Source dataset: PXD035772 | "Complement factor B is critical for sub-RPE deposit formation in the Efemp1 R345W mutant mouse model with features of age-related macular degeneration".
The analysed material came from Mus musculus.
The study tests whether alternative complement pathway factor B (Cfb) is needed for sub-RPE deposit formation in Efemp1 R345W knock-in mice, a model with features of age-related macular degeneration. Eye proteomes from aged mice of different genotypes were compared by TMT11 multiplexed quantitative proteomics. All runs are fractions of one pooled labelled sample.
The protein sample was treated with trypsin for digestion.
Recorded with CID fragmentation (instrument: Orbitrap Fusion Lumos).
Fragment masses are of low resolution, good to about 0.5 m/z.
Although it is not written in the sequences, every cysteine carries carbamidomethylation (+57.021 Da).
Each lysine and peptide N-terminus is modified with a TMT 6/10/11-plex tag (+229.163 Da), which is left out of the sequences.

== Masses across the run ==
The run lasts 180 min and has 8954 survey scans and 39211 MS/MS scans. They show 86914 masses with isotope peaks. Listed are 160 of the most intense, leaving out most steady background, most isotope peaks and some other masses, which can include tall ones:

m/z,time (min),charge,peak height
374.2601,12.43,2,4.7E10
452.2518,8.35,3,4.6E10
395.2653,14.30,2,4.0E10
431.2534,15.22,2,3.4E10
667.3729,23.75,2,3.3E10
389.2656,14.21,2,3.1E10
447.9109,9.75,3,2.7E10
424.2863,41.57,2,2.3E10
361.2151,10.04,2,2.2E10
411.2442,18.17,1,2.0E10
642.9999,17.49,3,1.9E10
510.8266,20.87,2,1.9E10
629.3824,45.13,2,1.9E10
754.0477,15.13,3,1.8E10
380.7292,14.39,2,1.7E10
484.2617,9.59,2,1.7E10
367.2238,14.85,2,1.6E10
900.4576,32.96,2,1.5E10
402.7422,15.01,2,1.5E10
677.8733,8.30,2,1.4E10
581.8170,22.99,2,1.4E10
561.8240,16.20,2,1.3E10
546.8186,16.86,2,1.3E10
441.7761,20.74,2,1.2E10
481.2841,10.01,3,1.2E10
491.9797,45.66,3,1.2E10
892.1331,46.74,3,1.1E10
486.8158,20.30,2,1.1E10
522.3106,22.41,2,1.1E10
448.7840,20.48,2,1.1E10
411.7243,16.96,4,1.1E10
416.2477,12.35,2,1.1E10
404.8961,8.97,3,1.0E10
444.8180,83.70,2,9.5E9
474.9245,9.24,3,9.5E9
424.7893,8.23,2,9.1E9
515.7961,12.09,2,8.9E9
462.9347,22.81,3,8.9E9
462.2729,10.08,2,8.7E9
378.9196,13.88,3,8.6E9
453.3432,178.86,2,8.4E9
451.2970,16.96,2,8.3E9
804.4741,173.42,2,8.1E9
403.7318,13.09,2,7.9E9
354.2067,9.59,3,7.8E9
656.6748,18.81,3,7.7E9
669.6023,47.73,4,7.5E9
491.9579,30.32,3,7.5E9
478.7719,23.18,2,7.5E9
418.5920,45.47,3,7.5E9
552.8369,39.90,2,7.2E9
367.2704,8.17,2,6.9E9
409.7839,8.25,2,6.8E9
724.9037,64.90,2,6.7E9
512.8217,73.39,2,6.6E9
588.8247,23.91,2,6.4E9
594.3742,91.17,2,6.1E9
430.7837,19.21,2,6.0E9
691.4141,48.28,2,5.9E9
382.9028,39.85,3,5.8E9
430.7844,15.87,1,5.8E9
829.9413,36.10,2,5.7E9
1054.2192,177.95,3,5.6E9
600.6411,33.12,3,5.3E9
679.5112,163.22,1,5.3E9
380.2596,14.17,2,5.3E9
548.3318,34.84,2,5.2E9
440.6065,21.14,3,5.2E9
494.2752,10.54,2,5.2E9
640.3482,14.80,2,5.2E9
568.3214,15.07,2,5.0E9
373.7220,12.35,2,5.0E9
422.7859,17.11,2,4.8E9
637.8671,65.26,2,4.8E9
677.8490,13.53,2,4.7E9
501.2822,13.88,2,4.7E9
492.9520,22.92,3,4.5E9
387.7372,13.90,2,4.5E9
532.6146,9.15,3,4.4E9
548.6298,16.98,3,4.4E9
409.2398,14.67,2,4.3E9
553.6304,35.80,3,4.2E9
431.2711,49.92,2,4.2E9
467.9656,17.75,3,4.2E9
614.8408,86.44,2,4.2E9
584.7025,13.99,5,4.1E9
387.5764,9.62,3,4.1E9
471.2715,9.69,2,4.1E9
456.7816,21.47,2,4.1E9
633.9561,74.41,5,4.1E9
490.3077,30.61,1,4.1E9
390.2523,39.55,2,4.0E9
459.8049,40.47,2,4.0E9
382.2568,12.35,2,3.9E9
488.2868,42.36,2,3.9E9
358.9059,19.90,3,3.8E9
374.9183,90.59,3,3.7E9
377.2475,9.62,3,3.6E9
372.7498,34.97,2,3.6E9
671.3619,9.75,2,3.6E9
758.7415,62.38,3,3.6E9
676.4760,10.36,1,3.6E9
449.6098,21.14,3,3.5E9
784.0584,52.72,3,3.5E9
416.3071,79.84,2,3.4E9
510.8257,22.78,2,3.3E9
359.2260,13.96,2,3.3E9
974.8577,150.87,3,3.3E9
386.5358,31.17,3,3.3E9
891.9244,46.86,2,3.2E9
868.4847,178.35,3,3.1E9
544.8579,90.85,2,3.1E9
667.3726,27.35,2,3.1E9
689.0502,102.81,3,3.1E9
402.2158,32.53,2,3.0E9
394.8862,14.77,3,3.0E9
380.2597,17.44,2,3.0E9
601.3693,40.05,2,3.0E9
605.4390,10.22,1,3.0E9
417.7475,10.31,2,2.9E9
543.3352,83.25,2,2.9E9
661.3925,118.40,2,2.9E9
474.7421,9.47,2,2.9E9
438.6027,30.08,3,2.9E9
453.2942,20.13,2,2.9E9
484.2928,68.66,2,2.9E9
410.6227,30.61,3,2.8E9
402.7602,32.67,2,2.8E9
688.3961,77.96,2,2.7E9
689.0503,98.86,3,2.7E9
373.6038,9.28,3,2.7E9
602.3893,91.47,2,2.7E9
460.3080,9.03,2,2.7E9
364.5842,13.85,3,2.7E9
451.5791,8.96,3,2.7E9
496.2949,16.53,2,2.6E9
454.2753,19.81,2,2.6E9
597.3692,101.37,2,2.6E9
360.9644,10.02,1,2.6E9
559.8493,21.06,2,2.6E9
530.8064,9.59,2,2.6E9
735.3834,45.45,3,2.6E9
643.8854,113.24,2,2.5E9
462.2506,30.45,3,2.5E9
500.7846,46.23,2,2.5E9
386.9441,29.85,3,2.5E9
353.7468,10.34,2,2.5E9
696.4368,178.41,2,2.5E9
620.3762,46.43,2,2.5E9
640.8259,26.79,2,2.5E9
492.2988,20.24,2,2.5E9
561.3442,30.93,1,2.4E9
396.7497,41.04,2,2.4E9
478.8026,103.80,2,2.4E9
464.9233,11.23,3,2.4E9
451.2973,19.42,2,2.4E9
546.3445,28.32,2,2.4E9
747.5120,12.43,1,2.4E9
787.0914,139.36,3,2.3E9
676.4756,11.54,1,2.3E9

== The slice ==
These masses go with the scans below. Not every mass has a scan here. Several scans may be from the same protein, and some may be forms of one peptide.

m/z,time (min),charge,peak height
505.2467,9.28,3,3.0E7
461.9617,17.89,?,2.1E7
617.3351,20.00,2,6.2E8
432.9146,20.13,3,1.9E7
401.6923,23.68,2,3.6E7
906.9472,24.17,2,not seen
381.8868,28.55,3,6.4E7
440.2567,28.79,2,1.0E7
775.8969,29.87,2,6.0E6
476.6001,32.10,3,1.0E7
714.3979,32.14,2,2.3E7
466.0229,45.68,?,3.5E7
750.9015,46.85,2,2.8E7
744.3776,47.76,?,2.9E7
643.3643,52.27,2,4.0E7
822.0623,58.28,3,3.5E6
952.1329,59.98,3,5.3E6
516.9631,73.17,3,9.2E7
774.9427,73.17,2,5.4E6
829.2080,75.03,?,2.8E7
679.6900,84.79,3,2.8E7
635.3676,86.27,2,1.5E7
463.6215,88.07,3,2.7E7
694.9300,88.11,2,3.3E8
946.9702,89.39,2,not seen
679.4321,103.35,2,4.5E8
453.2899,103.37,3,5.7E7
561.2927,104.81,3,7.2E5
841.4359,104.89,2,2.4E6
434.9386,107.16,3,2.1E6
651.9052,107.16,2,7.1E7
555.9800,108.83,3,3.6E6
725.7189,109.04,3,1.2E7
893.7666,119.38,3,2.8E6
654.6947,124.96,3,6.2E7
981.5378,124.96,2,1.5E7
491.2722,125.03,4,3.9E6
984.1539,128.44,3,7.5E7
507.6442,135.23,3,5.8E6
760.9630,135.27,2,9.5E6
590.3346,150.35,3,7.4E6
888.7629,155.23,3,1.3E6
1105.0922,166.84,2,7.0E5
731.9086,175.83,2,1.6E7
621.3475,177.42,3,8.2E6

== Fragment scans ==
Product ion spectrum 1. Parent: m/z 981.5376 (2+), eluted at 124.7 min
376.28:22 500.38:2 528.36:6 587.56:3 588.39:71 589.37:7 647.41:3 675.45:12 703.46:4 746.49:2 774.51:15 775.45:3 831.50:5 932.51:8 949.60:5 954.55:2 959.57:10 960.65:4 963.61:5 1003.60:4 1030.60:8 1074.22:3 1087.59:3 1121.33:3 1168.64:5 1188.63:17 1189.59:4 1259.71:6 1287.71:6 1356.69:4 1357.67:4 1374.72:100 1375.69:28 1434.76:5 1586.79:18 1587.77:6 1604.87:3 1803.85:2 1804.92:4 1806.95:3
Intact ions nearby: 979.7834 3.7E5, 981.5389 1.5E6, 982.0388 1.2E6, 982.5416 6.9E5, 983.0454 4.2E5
Proposed peptide: GAGLFVGQAGTADPDK
Est. probability: 0.99
Annotation: b13 (1374.72) | y3 (588.39) | b13 isotope (1375.69) | y1 (376.28) | b15 (1586.79) | y10 or b11 (1188.63) | b6 or y5 (774.51) | b5 (675.45) | b8 (959.57) | b9 (1030.60) | y7 (932.51) | y3 isotope (589.37) | b4 (528.36) | y11 (1287.71) | b12 (1259.71) | b7 (831.50) | y12 (1434.76) | y4 (703.46) | y8 (1003.60) | b8 isotope (960.65) | b13-NH3 (1357.67) | b13-H2O (1356.69) | b10 (1087.59) | y14 (1604.87) | a5 (647.41) | a4 (500.38) | a6 (746.49)

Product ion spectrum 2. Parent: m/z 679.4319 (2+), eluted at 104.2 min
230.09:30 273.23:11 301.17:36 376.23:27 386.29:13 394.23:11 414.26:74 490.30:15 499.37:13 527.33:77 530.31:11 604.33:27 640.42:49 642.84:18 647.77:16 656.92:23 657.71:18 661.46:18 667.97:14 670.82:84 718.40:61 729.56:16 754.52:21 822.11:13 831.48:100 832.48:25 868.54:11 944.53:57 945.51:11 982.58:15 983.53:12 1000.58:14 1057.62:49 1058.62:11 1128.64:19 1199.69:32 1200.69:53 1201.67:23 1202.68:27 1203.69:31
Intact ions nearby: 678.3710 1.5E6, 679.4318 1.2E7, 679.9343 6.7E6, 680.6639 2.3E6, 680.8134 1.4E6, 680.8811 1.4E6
Proposed peptide: ALILNNNK
Est. probability: 0.99
Annotation: y5 (831.48) | precursor-H2O 2+ (670.82) | b3 (527.33) | b2 (414.26) | y4 (718.40) | y6 (944.53) | y7 (1057.62) | b4 (640.42) | b1 (301.17) | y1 (376.23) | y3 (604.33) | y5 isotope (832.48) | b5 (754.52) | y2 (490.30) | b7 (982.58) | a3 (499.37) | a2 (386.29) | b7 isotope (983.53) | y6 isotope (945.51) | b6 (868.54) | y7 isotope (1058.62) | a1 (273.23)

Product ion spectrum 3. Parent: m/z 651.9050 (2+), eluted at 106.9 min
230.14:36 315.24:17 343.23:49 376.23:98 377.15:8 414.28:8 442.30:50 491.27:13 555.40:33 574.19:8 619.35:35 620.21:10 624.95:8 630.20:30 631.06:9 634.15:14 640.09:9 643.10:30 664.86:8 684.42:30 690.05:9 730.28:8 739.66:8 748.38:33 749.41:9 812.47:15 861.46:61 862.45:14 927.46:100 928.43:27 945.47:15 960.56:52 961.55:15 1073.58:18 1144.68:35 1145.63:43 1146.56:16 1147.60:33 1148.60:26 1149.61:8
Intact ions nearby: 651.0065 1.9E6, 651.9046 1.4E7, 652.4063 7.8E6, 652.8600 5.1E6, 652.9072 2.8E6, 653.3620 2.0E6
Proposed peptide: LVLEQDK
Est. probability: 0.99
Annotation: b6 (927.46) | y1 (376.23) | y5 (861.46) | y6 (960.56) | b2 (442.30) | b1 (343.23) | y3 (619.35) | y4 (748.38) | b3 (555.40) | precursor-H2O 2+ (643.10) | b4 (684.42) | b6 isotope (928.43) | a1 (315.24) | b5 (812.47) | y6 isotope (961.55) | y5 isotope (862.45) | y2 (491.27) | y3 isotope (620.21) | y4 isotope (749.41) | y1 isotope (377.15) | a2 (414.28) | y4-H2O (730.28)

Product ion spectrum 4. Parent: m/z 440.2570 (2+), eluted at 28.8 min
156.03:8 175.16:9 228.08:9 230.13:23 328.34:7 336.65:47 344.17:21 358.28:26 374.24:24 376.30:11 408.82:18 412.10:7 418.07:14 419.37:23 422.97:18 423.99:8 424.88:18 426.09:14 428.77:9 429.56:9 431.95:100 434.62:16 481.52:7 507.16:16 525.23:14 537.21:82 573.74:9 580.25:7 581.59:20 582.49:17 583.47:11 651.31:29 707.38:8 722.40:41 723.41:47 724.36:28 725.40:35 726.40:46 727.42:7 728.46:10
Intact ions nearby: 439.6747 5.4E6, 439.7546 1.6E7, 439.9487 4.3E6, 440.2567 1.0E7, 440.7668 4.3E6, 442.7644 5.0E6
Proposed peptide: unidentified

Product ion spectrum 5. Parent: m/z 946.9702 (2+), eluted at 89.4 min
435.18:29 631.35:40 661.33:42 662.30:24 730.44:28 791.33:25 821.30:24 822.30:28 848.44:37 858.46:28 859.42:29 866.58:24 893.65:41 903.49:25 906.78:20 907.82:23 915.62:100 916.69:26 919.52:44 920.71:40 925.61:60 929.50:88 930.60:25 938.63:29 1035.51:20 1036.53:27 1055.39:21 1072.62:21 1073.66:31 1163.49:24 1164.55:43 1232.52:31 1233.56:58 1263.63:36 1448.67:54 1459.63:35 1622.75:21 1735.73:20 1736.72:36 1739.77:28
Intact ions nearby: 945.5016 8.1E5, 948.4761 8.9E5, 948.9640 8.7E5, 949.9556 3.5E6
Proposed peptide: SEGQVQTLCPEYPR
Est. probability: 0.90
Annotation: y5 (661.33) | b4 (631.35) | b9 (1232.52) | y3 (435.18) | b6 (858.46) | b5 (730.44) | y6 (821.30) | y5 isotope (662.30) | y9 (1163.49) | b8 (1072.62) | y8 (1035.51)

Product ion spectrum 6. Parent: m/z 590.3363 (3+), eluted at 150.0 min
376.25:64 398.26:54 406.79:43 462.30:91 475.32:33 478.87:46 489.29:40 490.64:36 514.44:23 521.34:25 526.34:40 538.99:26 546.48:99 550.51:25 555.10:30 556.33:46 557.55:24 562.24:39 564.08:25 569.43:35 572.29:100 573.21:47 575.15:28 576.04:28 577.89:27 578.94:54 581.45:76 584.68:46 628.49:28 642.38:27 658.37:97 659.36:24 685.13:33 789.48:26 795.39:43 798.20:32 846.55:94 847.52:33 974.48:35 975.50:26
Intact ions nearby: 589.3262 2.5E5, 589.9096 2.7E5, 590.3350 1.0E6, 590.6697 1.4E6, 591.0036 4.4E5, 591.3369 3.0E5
Proposed peptide: EEGIHQGFQLLLR
Est. probability: 0.99
Annotation: b4 (658.37) | y7 (846.55) | b6 2+ (462.30) | b5 2+ (398.26) | y9 2+ (556.33) | precursor-H2O 3+ (584.68) | b5 (795.39) | b7 2+ (490.64) | y8 (974.48) | b10 2+ (685.13) | y7 isotope (847.52) | b12 2+ (798.20) | b9 2+ (628.49) | y5 (642.38) | y8 isotope (975.50) | y6 (789.48) | b8 2+ (564.08) | b4 isotope (659.36) | y4 (514.44)

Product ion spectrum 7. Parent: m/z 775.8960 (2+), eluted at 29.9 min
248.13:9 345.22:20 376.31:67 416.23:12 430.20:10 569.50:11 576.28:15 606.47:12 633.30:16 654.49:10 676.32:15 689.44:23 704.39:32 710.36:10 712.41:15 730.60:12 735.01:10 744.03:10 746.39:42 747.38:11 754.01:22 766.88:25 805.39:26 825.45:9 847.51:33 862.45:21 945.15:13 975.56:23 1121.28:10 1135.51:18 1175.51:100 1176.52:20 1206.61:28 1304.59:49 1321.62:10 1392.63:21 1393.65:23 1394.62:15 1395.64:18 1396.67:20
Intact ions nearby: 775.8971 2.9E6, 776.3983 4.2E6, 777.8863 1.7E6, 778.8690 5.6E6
Proposed peptide: DACGATGPTDK
Est. probability: 0.99
Annotation: b10 (1175.51) | y1 (376.31) | y5 (746.39) | y6 (847.51) | b5 (704.39) | y10 (1206.61) | b6 (805.39) | precursor-H2O 2+ (766.88) | y4 (689.44) | y8 (975.56) | b7 (862.45) | b1 (345.22) | b10 isotope (1176.52) | y9 (1135.51) | b4 (633.30) | b3 (576.28) | a5 (676.32) | b2 (416.23) | y5 isotope (747.38)

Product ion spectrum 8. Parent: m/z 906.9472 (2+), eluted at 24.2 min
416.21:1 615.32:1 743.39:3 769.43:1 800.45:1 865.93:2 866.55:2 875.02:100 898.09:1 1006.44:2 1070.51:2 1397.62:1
Proposed peptide: GEAGAQGPM(ox)GPSGPAGAR
Est. probability: 0.90
Annotation: b6 (743.39) | y12 (1070.51) | b7 (800.45) | y9 (769.43) | b2 (416.21)

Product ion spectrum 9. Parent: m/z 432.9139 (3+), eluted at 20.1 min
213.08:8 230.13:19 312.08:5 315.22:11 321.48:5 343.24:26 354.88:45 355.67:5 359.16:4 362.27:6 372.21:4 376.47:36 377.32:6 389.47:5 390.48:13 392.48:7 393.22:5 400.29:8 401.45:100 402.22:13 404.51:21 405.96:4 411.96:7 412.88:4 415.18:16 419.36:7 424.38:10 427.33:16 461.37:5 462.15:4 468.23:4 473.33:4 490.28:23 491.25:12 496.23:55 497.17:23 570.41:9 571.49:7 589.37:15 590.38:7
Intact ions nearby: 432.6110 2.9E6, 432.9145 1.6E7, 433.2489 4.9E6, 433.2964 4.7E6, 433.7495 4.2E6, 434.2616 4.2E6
Proposed peptide: EHPDVNK
Est. probability: 0.60
Annotation: y5 2+ (401.45) | b2 (496.23) | b4 2+ (354.88) | y1 (376.47) | b2 isotope (497.17) | y2 (490.28) | b5 2+ (404.51) | y3 (589.37) | y3 isotope (590.38) | y1 isotope (377.32) | a2 (468.23) | b1 (359.16)

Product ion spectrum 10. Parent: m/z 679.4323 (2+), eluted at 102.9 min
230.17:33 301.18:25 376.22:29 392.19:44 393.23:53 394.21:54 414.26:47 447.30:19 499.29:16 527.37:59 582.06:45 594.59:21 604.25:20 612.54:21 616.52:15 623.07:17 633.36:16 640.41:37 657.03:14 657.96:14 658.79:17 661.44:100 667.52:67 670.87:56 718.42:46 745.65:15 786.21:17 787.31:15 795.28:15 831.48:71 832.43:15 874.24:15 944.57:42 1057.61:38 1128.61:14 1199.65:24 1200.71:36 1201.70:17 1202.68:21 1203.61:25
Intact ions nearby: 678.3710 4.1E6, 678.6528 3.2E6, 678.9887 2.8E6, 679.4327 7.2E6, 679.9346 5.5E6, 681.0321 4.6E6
The same precursor as scan 2. Recurring here: that scan's b3, b4, y1, y3, y4, y5, y6 and y7.
Proposed peptide: ALILNNNK
Est. probability: 0.99
Annotation: y5 (831.48) | b3 (527.37) | precursor-H2O 2+ (670.87) | b2 (414.26) | y4 (718.42) | y6 (944.57) | y7 (1057.61) | b4 (640.41) | y1 (376.22) | b1 (301.18) | y3 (604.25) | a3 (499.29) | y5 isotope (832.43)

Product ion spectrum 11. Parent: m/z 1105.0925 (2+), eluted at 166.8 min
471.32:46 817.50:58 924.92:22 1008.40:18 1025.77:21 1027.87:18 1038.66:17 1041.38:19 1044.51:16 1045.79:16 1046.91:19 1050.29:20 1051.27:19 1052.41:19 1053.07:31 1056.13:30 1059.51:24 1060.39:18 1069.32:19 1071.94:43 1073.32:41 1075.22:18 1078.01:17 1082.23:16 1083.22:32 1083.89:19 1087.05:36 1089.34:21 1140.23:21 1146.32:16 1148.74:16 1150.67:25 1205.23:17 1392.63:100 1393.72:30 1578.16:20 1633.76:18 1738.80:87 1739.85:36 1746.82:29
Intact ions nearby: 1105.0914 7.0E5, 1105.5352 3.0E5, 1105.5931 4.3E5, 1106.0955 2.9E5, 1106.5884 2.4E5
Proposed peptide: LQPSSTSESMDQLLSK
Est. probability: 0.90
Annotation: b11 (1392.63) | y14 (1738.80) | y5 (817.50) | b2 (471.32) | y14 isotope (1739.85) | b11 isotope (1393.72) | b14 (1746.82) | y8 (1150.67) | b8 (1059.51) | y15-H2O 2+ (924.92) | b13 (1633.76) | b8 isotope (1060.39)

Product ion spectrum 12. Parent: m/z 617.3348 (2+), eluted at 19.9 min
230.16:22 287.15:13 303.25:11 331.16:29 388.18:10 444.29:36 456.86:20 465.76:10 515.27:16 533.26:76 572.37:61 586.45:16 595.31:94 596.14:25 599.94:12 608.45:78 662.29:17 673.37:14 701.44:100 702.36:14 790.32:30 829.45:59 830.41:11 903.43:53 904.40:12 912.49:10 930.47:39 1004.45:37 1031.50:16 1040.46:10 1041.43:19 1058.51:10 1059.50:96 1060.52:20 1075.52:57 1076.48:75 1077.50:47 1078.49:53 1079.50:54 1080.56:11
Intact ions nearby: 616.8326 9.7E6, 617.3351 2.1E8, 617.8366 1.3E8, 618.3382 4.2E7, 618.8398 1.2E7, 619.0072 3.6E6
Proposed peptide: TLQEQTER
Est. probability: 0.99
Annotation: b4 (701.44) | b7 (1059.50) | precursor-H2O 2+ (608.45) | y4 (533.26) | b3 (572.37) | b5 (829.45) | y7 (903.43) | b6 (930.47) | b2 (444.29) | y6 (790.32) | b1 (331.16) | b7 isotope (1060.52) | b7-H2O (1041.43) | y5 (662.29) | a7 (1031.50) | y4-H2O (515.27) | b4 isotope (702.36) | a4 (673.37) | y2-NH3 (287.15) | y7 isotope (904.40) | a1 (303.25) | b5 isotope (830.41) | y3-NH3 (388.18) | b6-H2O (912.49)

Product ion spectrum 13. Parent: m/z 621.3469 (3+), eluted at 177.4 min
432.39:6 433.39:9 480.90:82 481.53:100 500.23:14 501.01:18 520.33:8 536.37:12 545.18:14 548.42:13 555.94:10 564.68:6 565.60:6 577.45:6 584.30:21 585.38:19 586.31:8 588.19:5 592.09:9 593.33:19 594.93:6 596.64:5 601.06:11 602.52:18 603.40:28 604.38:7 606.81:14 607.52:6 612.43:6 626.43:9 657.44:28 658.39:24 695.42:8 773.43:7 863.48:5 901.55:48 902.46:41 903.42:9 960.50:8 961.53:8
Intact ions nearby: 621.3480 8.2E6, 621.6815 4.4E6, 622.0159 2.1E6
Proposed peptide: ADPLFQPPAFDGK picked at isotope +1
Est. probability: 0.99
Annotation: y7 2+ (480.90) | b6 (901.55) | b10 2+ (657.44) | b9 2+ (584.30) | y8 2+ (545.18) | b7 2+ (500.23) | y3 (548.42) | b4 (626.43) | y2 (433.39) | y4 (695.42) | y7 (960.50) | b5 (773.43) | y6 2+ (432.39) | y6 (863.48)

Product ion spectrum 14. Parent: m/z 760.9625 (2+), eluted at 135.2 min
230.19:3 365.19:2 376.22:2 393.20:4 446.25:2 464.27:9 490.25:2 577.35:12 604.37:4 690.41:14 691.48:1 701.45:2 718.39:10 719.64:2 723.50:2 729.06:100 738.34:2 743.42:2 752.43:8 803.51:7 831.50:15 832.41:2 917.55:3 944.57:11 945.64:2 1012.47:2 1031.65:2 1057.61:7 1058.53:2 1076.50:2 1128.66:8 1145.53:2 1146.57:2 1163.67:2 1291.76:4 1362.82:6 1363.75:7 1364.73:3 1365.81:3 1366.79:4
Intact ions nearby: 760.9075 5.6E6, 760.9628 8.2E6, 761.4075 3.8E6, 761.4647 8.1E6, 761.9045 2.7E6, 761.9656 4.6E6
Compared with scan 10, this peptide measures about 163.06 Da heavier. The peaks in common include that scan's y1, y3, y4, y5, y6 and y7. Shifted by that mass: that scan's b1 to 464.27 (b2 here), b2 to 577.35 (b3 here), b3 to 690.41 (b4 here), b4 to 803.51 (b5 here).
Proposed peptide: YALILNNNK
Est. probability: 0.99
Annotation: y5 (831.50) | b4 (690.41) | b3 (577.35) | y6 (944.57) | y4 (718.39) | b2 (464.27) | y8 (1128.66) | b5 (803.51) | y7 (1057.61) | b1 (393.20) | y3 (604.37) | b6 (917.55) | y1 (376.22) | y2 (490.25) | y6 isotope (945.64) | b2-H2O (446.25) | y7 isotope (1058.53) | y5 isotope (832.41) | b7 (1031.65) | a1 (365.19) | b4 isotope (691.48)

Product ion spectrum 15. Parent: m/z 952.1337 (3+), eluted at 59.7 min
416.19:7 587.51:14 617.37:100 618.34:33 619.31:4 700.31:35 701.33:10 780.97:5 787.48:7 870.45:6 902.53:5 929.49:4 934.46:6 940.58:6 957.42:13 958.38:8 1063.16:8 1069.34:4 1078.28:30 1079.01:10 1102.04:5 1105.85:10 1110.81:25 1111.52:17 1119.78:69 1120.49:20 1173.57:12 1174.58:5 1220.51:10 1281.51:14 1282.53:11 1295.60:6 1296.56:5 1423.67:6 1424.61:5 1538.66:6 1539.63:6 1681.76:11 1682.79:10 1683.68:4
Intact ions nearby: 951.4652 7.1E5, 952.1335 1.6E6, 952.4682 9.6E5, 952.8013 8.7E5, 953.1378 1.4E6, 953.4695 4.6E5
Proposed peptide: GEP(ox)GNP(ox)GSP(ox)GPAGASGNP(ox)GTDGIP(ox)GAK
Est. probability: 0.25
Lower-ranked matches: GEP(ox)GNP(ox)GSPGP(ox)AGASGNP(ox)GTDGIP(ox)GAK (confidence 0.10)
Annotation for the leading candidate: y4 (617.37) | b23 2+ (1119.78) | b5 (700.31) | y4 isotope (618.34) | y22 2+ (1078.28) | b23-H2O 2+ (1110.81) | y10 2+ (587.51) | b8 (957.42) | y10 (1173.57) | b17 (1681.76) | b5 isotope (701.33) | b17 isotope (1682.79) | y25 2+ (1220.51) | b22 2+ (1063.16) | b8 isotope (958.38) | y6 (787.48) | b2 (416.19) | b12 (1295.60) | b14 (1423.67) | b7 (870.45) | b14 isotope (1424.61) | y10 isotope (1174.58) | b12 isotope (1296.56) | y7 (902.53) | a8 (929.49)

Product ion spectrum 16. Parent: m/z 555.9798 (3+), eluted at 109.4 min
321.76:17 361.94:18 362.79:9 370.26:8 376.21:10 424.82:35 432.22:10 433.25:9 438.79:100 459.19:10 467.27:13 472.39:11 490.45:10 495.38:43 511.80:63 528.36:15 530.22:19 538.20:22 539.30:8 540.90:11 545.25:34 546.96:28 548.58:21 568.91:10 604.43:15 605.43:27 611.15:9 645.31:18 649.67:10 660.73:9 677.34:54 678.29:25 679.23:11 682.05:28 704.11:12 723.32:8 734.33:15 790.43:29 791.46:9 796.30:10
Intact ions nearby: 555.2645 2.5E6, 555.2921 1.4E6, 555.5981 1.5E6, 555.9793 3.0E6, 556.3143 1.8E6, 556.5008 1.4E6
Proposed peptide: SEVPPHIFAVANR
Est. probability: 0.99
Annotation: b6 2+ (438.79) | y6 (677.34) | b7 2+ (495.38) | b3 (545.25) | y7 (790.43) | y6 isotope (678.29) | y5 (530.22) | b9 2+ (604.43) | b8 2+ (568.91) | y4 (459.19) | y11 2+ (611.15) | y7 isotope (791.46) | b5 2+ (370.26)

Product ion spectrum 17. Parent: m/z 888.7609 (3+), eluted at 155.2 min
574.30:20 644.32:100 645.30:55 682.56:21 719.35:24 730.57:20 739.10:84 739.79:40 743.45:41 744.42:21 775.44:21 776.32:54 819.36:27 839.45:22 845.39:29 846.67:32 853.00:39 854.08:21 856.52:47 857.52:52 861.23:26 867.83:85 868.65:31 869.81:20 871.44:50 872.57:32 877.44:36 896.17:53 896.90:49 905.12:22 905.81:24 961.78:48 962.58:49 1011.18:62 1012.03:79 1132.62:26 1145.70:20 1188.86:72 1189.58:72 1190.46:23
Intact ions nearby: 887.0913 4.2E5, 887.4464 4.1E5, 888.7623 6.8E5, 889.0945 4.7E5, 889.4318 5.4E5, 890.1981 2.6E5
Proposed peptide: EGESSGSQEDQLCTALVNQLNR
Est. probability: 0.90
Annotation: y5 (644.32) | b12 2+ (739.10) | b20 2+ (1188.86) | b17 2+ (1011.18) | y5 isotope (645.30) | b6 (776.32) | b16 2+ (961.78) | y7 (856.52) | y6 (743.45) | b7-H2O (845.39) | b5 (719.35) | b15 2+ (905.12) | y7-NH3 (839.45) | b11 2+ (682.56) | y6 isotope (744.42)

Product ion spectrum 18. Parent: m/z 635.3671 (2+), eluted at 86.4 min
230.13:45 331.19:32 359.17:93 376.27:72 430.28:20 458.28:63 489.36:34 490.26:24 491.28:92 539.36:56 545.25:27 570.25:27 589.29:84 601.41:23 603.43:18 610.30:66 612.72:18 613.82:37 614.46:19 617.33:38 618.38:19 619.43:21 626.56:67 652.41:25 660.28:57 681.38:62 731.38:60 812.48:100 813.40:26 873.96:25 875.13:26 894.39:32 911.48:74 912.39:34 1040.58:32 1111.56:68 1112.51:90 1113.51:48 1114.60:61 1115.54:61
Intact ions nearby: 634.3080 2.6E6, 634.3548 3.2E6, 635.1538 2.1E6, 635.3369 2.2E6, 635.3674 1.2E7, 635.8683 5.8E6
Proposed peptide: EVMAAYK
Est. probability: 0.99
Annotation: y5 (812.48) | b1 (359.17) | b3 (589.29) | y6 (911.48) | y1 (376.27) | precursor-H2O 2+ (626.56) | y3 (610.30) | b2 (458.28) | y4 (681.38) | b5 (731.38) | b4 (660.28) | y2 (539.36) | y6 isotope (912.39) | a1 (331.19) | b6 (894.39) | y5 isotope (813.40) | a2 (430.28)

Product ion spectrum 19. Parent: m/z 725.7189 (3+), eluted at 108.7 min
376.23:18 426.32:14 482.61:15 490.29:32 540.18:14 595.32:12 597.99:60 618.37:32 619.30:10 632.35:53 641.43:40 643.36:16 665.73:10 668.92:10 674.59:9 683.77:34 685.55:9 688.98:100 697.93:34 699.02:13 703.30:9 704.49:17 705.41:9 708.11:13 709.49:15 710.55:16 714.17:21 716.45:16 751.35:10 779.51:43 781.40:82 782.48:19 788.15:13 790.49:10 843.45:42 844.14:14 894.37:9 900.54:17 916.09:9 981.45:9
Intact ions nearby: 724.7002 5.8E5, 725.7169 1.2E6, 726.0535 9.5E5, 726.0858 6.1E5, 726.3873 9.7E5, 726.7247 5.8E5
Proposed peptide: DLHQQLDDSIYQNK
Est. probability: 0.99
Annotation: b10-H2O 2+ (688.98) | y4 (781.40) | b8 2+ (597.99) | b9-H2O 2+ (632.35) | b11 2+ (779.51) | b12 2+ (843.45) | b9 2+ (641.43) | b10 2+ (697.93) | y2 (490.29) | y3 (618.37) | y4 isotope (782.48) | y1 (376.23) | b13 2+ (900.54) | b5 2+ (426.32) | b3 (595.32) | y3 isotope (619.30) | y6 (981.45) | y5 (894.37) | y13 2+ (916.09)

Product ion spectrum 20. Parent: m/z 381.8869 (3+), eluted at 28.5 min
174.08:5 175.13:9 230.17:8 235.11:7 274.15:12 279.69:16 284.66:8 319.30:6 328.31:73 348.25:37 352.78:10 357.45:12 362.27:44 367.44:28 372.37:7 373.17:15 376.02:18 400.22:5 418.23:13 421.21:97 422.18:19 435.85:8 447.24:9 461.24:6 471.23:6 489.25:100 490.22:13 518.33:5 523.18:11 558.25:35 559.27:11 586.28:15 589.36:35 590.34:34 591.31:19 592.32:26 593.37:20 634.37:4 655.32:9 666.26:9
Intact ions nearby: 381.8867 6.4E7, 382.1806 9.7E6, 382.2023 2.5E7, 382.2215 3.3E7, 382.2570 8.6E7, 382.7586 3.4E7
Proposed peptide: STAPHFVR
Est. probability: 0.99
Annotation: b3 (489.25) | y3 (421.21) | y5 2+ (328.31) | b5 2+ (362.27) | y4 (558.25) | y3 isotope (422.18) | precursor-H2O 3+ (376.02) | y4 2+ (279.69) | b4 (586.28) | b3 isotope (490.22) | b2 (418.23) | y2 (274.15) | y4 isotope (559.27) | y5 (655.32) | y1 (175.13) | b6 2+ (435.85) | b4-H2O 2+ (284.66) | b3-H2O (471.23) | a3 (461.24) | b2-H2O (400.22)

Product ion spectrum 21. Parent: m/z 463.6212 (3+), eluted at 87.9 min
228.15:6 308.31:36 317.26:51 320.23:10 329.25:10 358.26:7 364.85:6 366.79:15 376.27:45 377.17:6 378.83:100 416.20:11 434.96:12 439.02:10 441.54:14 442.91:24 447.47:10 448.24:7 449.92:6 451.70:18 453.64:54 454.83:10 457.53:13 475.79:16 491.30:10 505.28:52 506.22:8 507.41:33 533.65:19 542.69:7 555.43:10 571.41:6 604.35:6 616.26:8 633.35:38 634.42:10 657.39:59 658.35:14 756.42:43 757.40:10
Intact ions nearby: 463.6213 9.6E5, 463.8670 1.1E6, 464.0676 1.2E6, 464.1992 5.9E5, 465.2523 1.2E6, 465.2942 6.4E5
Proposed peptide: QVSLVQEK
Est. probability: 0.99
Annotation: b5 2+ (378.83) | b4 (657.39) | y2 (505.28) | y3 2+ (317.26) | y1 (376.27) | b5 (756.42) | y3 (633.35) | b7 2+ (507.41) | b6 2+ (442.91) | y4 2+ (366.79) | b4 isotope (658.35) | b4-H2O 2+ (320.23) | b5 isotope (757.40) | y3 isotope (634.42) | b4 2+ (329.25) | y2 isotope (506.22) | y3-NH3 (616.26) | y1 isotope (377.17)

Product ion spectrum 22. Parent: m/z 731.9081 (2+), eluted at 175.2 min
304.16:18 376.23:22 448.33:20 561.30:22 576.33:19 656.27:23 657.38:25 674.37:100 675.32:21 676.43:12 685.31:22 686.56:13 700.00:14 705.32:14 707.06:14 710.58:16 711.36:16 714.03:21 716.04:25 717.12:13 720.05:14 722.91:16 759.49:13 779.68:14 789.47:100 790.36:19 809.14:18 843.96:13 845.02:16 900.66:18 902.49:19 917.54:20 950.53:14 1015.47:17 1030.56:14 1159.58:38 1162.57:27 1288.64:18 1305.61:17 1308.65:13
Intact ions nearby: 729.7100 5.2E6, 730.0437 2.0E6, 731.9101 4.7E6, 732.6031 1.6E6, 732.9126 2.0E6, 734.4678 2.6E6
Proposed peptide: AFILDQLEER
Est. probability: 0.99
Annotation: y5 or b4 (674.37) | y6 or b5 (789.47) | b8 (1159.58) | y9 (1162.57) | y5-NH3 or b4-NH3 (657.38) | y5-H2O or b4-H2O (656.27) | b3 (561.30) | b2 (448.33) | b6 (917.54) | y7 (902.49) | y2 (304.16) | b9 (1288.64) | y8 (1015.47) | precursor-H2O 2+ (722.91) | b7 (1030.56)

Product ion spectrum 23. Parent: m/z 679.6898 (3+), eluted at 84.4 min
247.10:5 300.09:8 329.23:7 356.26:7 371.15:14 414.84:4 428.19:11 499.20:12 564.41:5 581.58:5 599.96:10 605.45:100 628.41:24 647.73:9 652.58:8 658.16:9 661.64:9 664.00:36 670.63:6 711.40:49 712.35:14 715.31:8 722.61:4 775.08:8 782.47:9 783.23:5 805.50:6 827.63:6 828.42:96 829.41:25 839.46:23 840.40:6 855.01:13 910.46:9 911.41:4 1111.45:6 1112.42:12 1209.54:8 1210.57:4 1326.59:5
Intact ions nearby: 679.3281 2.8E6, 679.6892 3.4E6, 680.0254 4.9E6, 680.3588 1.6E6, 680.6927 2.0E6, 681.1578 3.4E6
Proposed peptide: QGDQGIP(ox)GEAGAP(ox)GLVGPR
Est. probability: 0.70
Annotation: y13 2+ (605.45) | b6 (828.42) | y7 (711.40) | b12 2+ (664.00) | b6 isotope (829.41) | b11 2+ (628.41) | y9 (839.46) | y7 isotope (712.35) | b16 2+ (855.01) | y4 (428.19) | b10 2+ (599.96) | y14 2+ (661.64) | y8 (782.47) | y10 (910.46) | b4 (658.16) | b5 (715.31) | y13 (1209.54) | y7 2+ (356.26) | y3 (329.23) | b15 2+ (805.50) | b12 (1326.59) | b9 2+ (564.41) | b6 2+ (414.84) | y10 isotope (911.41) | y13 isotope (1210.57)

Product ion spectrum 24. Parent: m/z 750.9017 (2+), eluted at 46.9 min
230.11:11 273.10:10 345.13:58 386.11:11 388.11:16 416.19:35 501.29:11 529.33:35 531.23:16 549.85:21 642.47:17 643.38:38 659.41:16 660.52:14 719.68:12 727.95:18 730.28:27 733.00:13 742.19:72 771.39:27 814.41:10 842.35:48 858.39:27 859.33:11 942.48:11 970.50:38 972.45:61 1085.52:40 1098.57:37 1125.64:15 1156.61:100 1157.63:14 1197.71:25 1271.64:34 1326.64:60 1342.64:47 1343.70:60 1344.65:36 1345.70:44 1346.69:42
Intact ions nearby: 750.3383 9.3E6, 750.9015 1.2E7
Proposed peptide: DALNQAQQVER
Est. probability: 0.99
Annotation: y10 (1156.61) | precursor-H2O 2+ (742.19) | y8 (972.45) | b10 (1326.64) | b1 (345.13) | b6 (842.35) | y9 (1085.52) | b4 (643.38) | b7 (970.50) | b8 (1098.57) | b3 (529.33) | b2 (416.19) | y6 (730.28) | y7 (858.39) | b5 (771.39) | b9 (1197.71) | y4 (531.23) | a2 (388.11) | y5 (659.41) | y10 isotope (1157.63) | y7 isotope (859.33) | y3-NH3 (386.11) | a3 (501.29) | a7 (942.48) | a6 (814.41)

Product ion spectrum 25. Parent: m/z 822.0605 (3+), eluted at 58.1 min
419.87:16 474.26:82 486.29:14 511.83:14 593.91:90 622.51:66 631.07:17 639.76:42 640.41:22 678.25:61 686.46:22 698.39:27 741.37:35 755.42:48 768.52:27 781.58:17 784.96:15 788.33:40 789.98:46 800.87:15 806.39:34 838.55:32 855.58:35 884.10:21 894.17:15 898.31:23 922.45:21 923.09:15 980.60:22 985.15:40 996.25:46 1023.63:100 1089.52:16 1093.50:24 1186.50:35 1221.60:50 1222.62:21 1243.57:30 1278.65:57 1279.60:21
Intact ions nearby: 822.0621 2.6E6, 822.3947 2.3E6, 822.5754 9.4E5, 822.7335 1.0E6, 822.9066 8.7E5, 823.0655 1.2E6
Proposed peptide: GAAGPDGPP(ox)GAQGPP(ox)GLQGM(ox)P(ox)GER
Est. probability: 0.35
Annotation: y11 2+ (593.91) | y4 (474.26) | y12 2+ (622.51) | y6 (678.25) | b13 (1278.65) | b12 (1221.60) | b7 (755.42) | b20 2+ (996.25) | b13 2+ (639.76) | y17 2+ (855.58) | y11 (1186.50) | y7 (806.39) | y12 (1243.57) | b6 (698.39) | b11 (1093.50) | y13 2+ (686.46) | b13 isotope (1279.60) | b12 isotope (1222.62) | b19 2+ (922.45) | y18 2+ (884.10) | b13-H2O 2+ (631.07) | y10 (1089.52) | b18 2+ (894.17) | b4 (486.29) | b10 2+ (511.83)

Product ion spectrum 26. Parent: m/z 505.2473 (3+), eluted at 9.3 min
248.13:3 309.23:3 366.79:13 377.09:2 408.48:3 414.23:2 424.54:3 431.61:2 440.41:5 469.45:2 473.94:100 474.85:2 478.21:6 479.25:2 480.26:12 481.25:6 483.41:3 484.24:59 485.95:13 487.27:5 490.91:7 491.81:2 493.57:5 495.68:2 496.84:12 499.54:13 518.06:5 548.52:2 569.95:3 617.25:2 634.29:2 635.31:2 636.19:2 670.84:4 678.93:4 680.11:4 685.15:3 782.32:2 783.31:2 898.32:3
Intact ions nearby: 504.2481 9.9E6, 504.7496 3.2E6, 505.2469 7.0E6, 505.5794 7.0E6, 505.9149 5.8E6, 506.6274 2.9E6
Proposed peptide: LHHDM(ox)EETTR
Est. probability: 0.90
Annotation: b4 2+ (366.79) | precursor-H2O 3+ (499.54) | b2 (480.26) | y5 (635.31) | y6 (782.32)

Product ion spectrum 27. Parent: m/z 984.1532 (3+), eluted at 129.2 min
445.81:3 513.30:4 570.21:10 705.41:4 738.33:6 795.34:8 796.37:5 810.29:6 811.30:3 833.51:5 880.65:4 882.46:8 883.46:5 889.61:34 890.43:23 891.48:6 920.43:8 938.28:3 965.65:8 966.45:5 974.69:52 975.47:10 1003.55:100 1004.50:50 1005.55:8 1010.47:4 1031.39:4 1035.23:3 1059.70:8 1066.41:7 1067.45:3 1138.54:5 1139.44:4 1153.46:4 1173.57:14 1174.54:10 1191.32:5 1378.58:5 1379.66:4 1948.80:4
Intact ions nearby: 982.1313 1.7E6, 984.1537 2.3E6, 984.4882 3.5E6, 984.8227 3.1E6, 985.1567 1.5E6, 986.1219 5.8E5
Proposed peptide: GFTGLQGLP(ox)GP(ox)P(ox)GPSGDQGASGPAGPSGPR
Est. probability: 0.20
Lower-ranked matches: GFTGLQGLP(ox)GPP(ox)GP(ox)SGDQGASGPAGPSGPR (confidence 0.20)
Annotation for the leading candidate: b8 (1003.55) | y22 2+ (974.69) | b8 isotope (1004.50) | y20 2+ (889.61) | b10 (1173.57) | y6 (570.21) | b10 isotope (1174.54) | y9 (795.34) | y10 (882.46) | y24 2+ (1059.70) | y8 (738.33) | b6 (833.51) | y9 isotope (796.37) | y10 isotope (883.46) | b24 2+ (1191.32) | y13 (1138.54) | y23 2+ (1031.39) | b5 (705.41) | y13 isotope (1139.44) | y12 (1010.47) | y5 (513.30) | b7 2+ (445.81) | b20 2+ (1035.23)

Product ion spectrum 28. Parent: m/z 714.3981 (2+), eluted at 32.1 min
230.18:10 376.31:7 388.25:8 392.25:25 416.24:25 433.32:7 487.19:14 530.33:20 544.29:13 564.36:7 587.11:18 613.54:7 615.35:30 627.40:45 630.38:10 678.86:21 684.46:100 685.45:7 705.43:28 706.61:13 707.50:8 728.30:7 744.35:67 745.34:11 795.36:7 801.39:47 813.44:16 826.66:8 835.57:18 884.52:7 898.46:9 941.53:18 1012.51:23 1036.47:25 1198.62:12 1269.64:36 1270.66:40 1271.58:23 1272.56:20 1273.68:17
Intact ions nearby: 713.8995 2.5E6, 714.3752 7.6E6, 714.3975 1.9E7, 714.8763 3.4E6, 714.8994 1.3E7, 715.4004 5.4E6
Proposed peptide: GEAGAEGPPGK
Est. probability: 0.99
Annotation: y5 (684.46) | b6 (744.35) | b7 (801.39) | y4 (627.40) | b5 (615.35) | precursor-H2O 2+ (705.43) | b2 (416.24) | y9 (1012.51) | y3 (530.33) | y8 (941.53) | y6 (813.44) | b3 (487.19) | b4 (544.29) | b6 isotope (745.34) | b8 (898.46) | a2 (388.25) | y5 isotope (685.45) | y6-H2O (795.36) | y1 (376.31) | y7 (884.52) | y2 (433.32)

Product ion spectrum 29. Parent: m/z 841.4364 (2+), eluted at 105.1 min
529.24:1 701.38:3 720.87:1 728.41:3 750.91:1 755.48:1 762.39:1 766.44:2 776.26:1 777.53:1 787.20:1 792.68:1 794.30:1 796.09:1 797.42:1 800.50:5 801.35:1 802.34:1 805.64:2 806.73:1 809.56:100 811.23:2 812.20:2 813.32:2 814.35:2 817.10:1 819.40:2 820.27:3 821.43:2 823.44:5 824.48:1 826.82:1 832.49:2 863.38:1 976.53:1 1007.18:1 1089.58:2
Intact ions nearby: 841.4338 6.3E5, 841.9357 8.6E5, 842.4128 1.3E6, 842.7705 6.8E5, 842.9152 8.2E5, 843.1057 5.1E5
Proposed peptide: SM(ox)ELLTSSLNEGR
Est. probability: 0.90
Annotation: b5 (819.40) | precursor-H2O 2+ (832.49)

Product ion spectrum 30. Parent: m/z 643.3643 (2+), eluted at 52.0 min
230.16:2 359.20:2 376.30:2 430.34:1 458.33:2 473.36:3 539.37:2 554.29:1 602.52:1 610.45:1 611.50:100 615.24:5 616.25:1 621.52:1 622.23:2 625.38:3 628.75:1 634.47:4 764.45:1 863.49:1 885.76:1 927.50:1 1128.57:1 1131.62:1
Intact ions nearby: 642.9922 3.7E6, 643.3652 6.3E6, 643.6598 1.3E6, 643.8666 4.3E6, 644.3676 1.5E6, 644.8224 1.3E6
Against scan 18, the neutral mass is about 15.99 Da heavier. Shared peaks include scan 18's b2, y1 and y2.
Proposed peptide: EVM(ox)AAYK
Est. probability: 0.90
Annotation: precursor-H2O 2+ (634.47) | y2 (539.37) | y1 (376.30) | b2 (458.33) | a2 (430.34)

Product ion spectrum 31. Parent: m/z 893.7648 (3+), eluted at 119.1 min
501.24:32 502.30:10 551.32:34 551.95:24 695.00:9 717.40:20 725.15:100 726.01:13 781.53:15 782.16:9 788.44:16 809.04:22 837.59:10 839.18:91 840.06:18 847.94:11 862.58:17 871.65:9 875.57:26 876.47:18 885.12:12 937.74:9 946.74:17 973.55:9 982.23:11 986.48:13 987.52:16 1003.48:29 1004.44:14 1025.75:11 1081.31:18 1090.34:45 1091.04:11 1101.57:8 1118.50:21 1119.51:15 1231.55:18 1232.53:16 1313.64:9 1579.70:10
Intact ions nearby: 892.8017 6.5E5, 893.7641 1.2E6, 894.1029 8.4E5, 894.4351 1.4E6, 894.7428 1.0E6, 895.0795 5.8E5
Proposed peptide: RQPVFEDMTDIDQSASEPQTR
Est. probability: 0.99
Annotation: b10 2+ (725.15) | b12 2+ (839.18) | b17 2+ (1090.34) | b7 2+ (551.32) | y4 (501.24) | y9 (1003.48) | y8 (875.57) | y10 (1118.50) | y6 (717.40) | y8 isotope (876.47) | y11 (1231.55) | b14 2+ (946.74) | y7 (788.44) | y10 isotope (1119.51) | b11 2+ (781.53) | y9 isotope (1004.44) | b6 or y9-NH3 (986.48) | b15 2+ (982.23) | b16 2+ (1025.75) | y4 isotope (502.30) | b7 (1101.57)

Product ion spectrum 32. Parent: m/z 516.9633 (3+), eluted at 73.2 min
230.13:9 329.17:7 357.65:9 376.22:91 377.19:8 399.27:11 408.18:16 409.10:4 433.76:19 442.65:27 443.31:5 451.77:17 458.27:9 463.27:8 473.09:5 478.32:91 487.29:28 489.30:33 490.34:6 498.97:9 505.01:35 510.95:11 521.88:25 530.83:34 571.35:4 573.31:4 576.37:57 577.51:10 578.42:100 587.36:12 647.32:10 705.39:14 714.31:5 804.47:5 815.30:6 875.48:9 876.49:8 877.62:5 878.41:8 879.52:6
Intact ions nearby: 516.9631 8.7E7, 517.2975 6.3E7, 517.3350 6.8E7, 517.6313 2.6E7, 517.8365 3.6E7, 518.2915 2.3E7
Proposed peptide: HFEATSASLK
Est. probability: 0.99
Annotation: b9-H2O 2+ (578.42) | b7-H2O 2+ (478.32) | y1 (376.22) | y3 (576.37) | b8 2+ (530.83) | y2 (489.30) | b7 2+ (487.29) | b6-H2O 2+ (442.65) | b8-H2O 2+ (521.88) | b6 2+ (451.77) | b5 2+ (408.18) | b9 2+ (587.36) | precursor-H2O 3+ (510.95) | b5-H2O 2+ (399.27) | y3 isotope (577.51) | y4 (647.32) | b4 2+ (357.65) | y1 isotope (377.19) | b5 (815.30) | y2 isotope (490.34) | b4 (714.31)

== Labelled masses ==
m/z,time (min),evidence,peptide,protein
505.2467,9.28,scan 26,LHHDM(ox)EETTR,Myh15
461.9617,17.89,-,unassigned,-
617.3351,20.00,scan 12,TLQEQTER,Myh15
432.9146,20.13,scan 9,EHPDVNK (uncertain),"Ubr4, if the peptide is right"
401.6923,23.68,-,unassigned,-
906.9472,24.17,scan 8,GEAGAQGPM(ox)GPSGPAGAR,Col2a1
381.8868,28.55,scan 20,STAPHFVR,Myh15
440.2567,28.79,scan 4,unassigned,-
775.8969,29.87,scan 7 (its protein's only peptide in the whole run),DACGATGPTDK,Pick1 (rests on one peptide)
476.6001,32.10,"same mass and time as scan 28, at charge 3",GEAGAEGPPGK,Col11a1
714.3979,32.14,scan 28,GEAGAEGPPGK,Col11a1
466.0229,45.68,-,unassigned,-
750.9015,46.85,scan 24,DALNQAQQVER,Clip2
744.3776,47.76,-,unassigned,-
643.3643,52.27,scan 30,EVM(ox)AAYK,Myh15
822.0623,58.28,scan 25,GAAGPDGPP(ox)GAQGPP(ox)GLQGM(ox)P(ox)GER (only a guess),"Col2a1, if the peptide is right"
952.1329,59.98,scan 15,GEP(ox)GNP(ox)GSP(ox)GPAGASGNP(ox)GTDGIP(ox)GAK (only a guess),"Col2a1, if the peptide is right"
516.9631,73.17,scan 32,HFEATSASLK,Myh15
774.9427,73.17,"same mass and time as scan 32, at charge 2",HFEATSASLK,Myh15
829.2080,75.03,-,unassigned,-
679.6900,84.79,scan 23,QGDQGIP(ox)GEAGAP(ox)GLVGPR (uncertain),"Col2a1, if the peptide is right"
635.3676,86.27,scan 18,EVMAAYK,Myh15
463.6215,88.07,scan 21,QVSLVQEK,Myh15
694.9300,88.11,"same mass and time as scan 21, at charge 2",QVSLVQEK,Myh15
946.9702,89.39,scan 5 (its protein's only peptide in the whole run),SEGQVQTLCPEYPR,P2rx7 (rests on one peptide)
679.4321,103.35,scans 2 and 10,ALILNNNK,Aspn
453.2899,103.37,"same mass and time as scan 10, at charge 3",ALILNNNK,Aspn
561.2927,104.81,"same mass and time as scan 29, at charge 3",SM(ox)ELLTSSLNEGR,Efl1
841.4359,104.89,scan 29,SM(ox)ELLTSSLNEGR,Efl1
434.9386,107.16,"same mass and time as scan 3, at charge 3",LVLEQDK,Myh15
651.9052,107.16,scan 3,LVLEQDK,Myh15
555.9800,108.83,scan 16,SEVPPHIFAVANR,Myh15
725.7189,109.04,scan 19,DLHQQLDDSIYQNK,Myh15
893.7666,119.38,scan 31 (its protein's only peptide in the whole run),RQPVFEDMTDIDQSASEPQTR,Il18 (rests on one peptide)
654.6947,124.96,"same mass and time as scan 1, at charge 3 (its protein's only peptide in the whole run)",GAGLFVGQAGTADPDK,Col18a1 (rests on one peptide)
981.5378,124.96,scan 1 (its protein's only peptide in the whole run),GAGLFVGQAGTADPDK,Col18a1 (rests on one peptide)
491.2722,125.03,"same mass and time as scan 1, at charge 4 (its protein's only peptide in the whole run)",GAGLFVGQAGTADPDK,Col18a1 (rests on one peptide)
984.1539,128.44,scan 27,GFTGLQGLP(ox)GP(ox)P(ox)GPSGDQGASGPAGPSGPR (only a guess),"Col2a1, if the peptide is right"
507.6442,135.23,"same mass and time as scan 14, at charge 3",YALILNNNK,Aspn
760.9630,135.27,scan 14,YALILNNNK,Aspn
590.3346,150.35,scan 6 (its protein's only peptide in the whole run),EEGIHQGFQLLLR,Serpinb9 (rests on one peptide)
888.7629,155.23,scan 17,EGESSGSQEDQLCTALVNQLNR,Ubr4
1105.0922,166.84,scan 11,LQPSSTSESMDQLLSK,Atxn2
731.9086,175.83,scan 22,AFILDQLEER,Myh15
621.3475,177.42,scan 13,ADPLFQPPAFDGK picked at isotope +1,Myh15

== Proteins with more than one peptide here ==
- Scans 2, 10 and 14: 2 peptides of Asporin (Aspn, Q99MQ4). These scans cover residues 122-130 of its 373 residues.
- Scans 3, 12, 13, 16, 18, 19, 20, 21, 22, 26, 30 and 32: 11 peptides of Myosin, heavy chain 15 (Myh15, E9Q264). These scans cover residues 18-30, 134-140, 145-157, 655-662, 758-767, 868-875, 1165-1184, 1206-1212, 1643-1656 and 1681-1688 of its 1925 residues.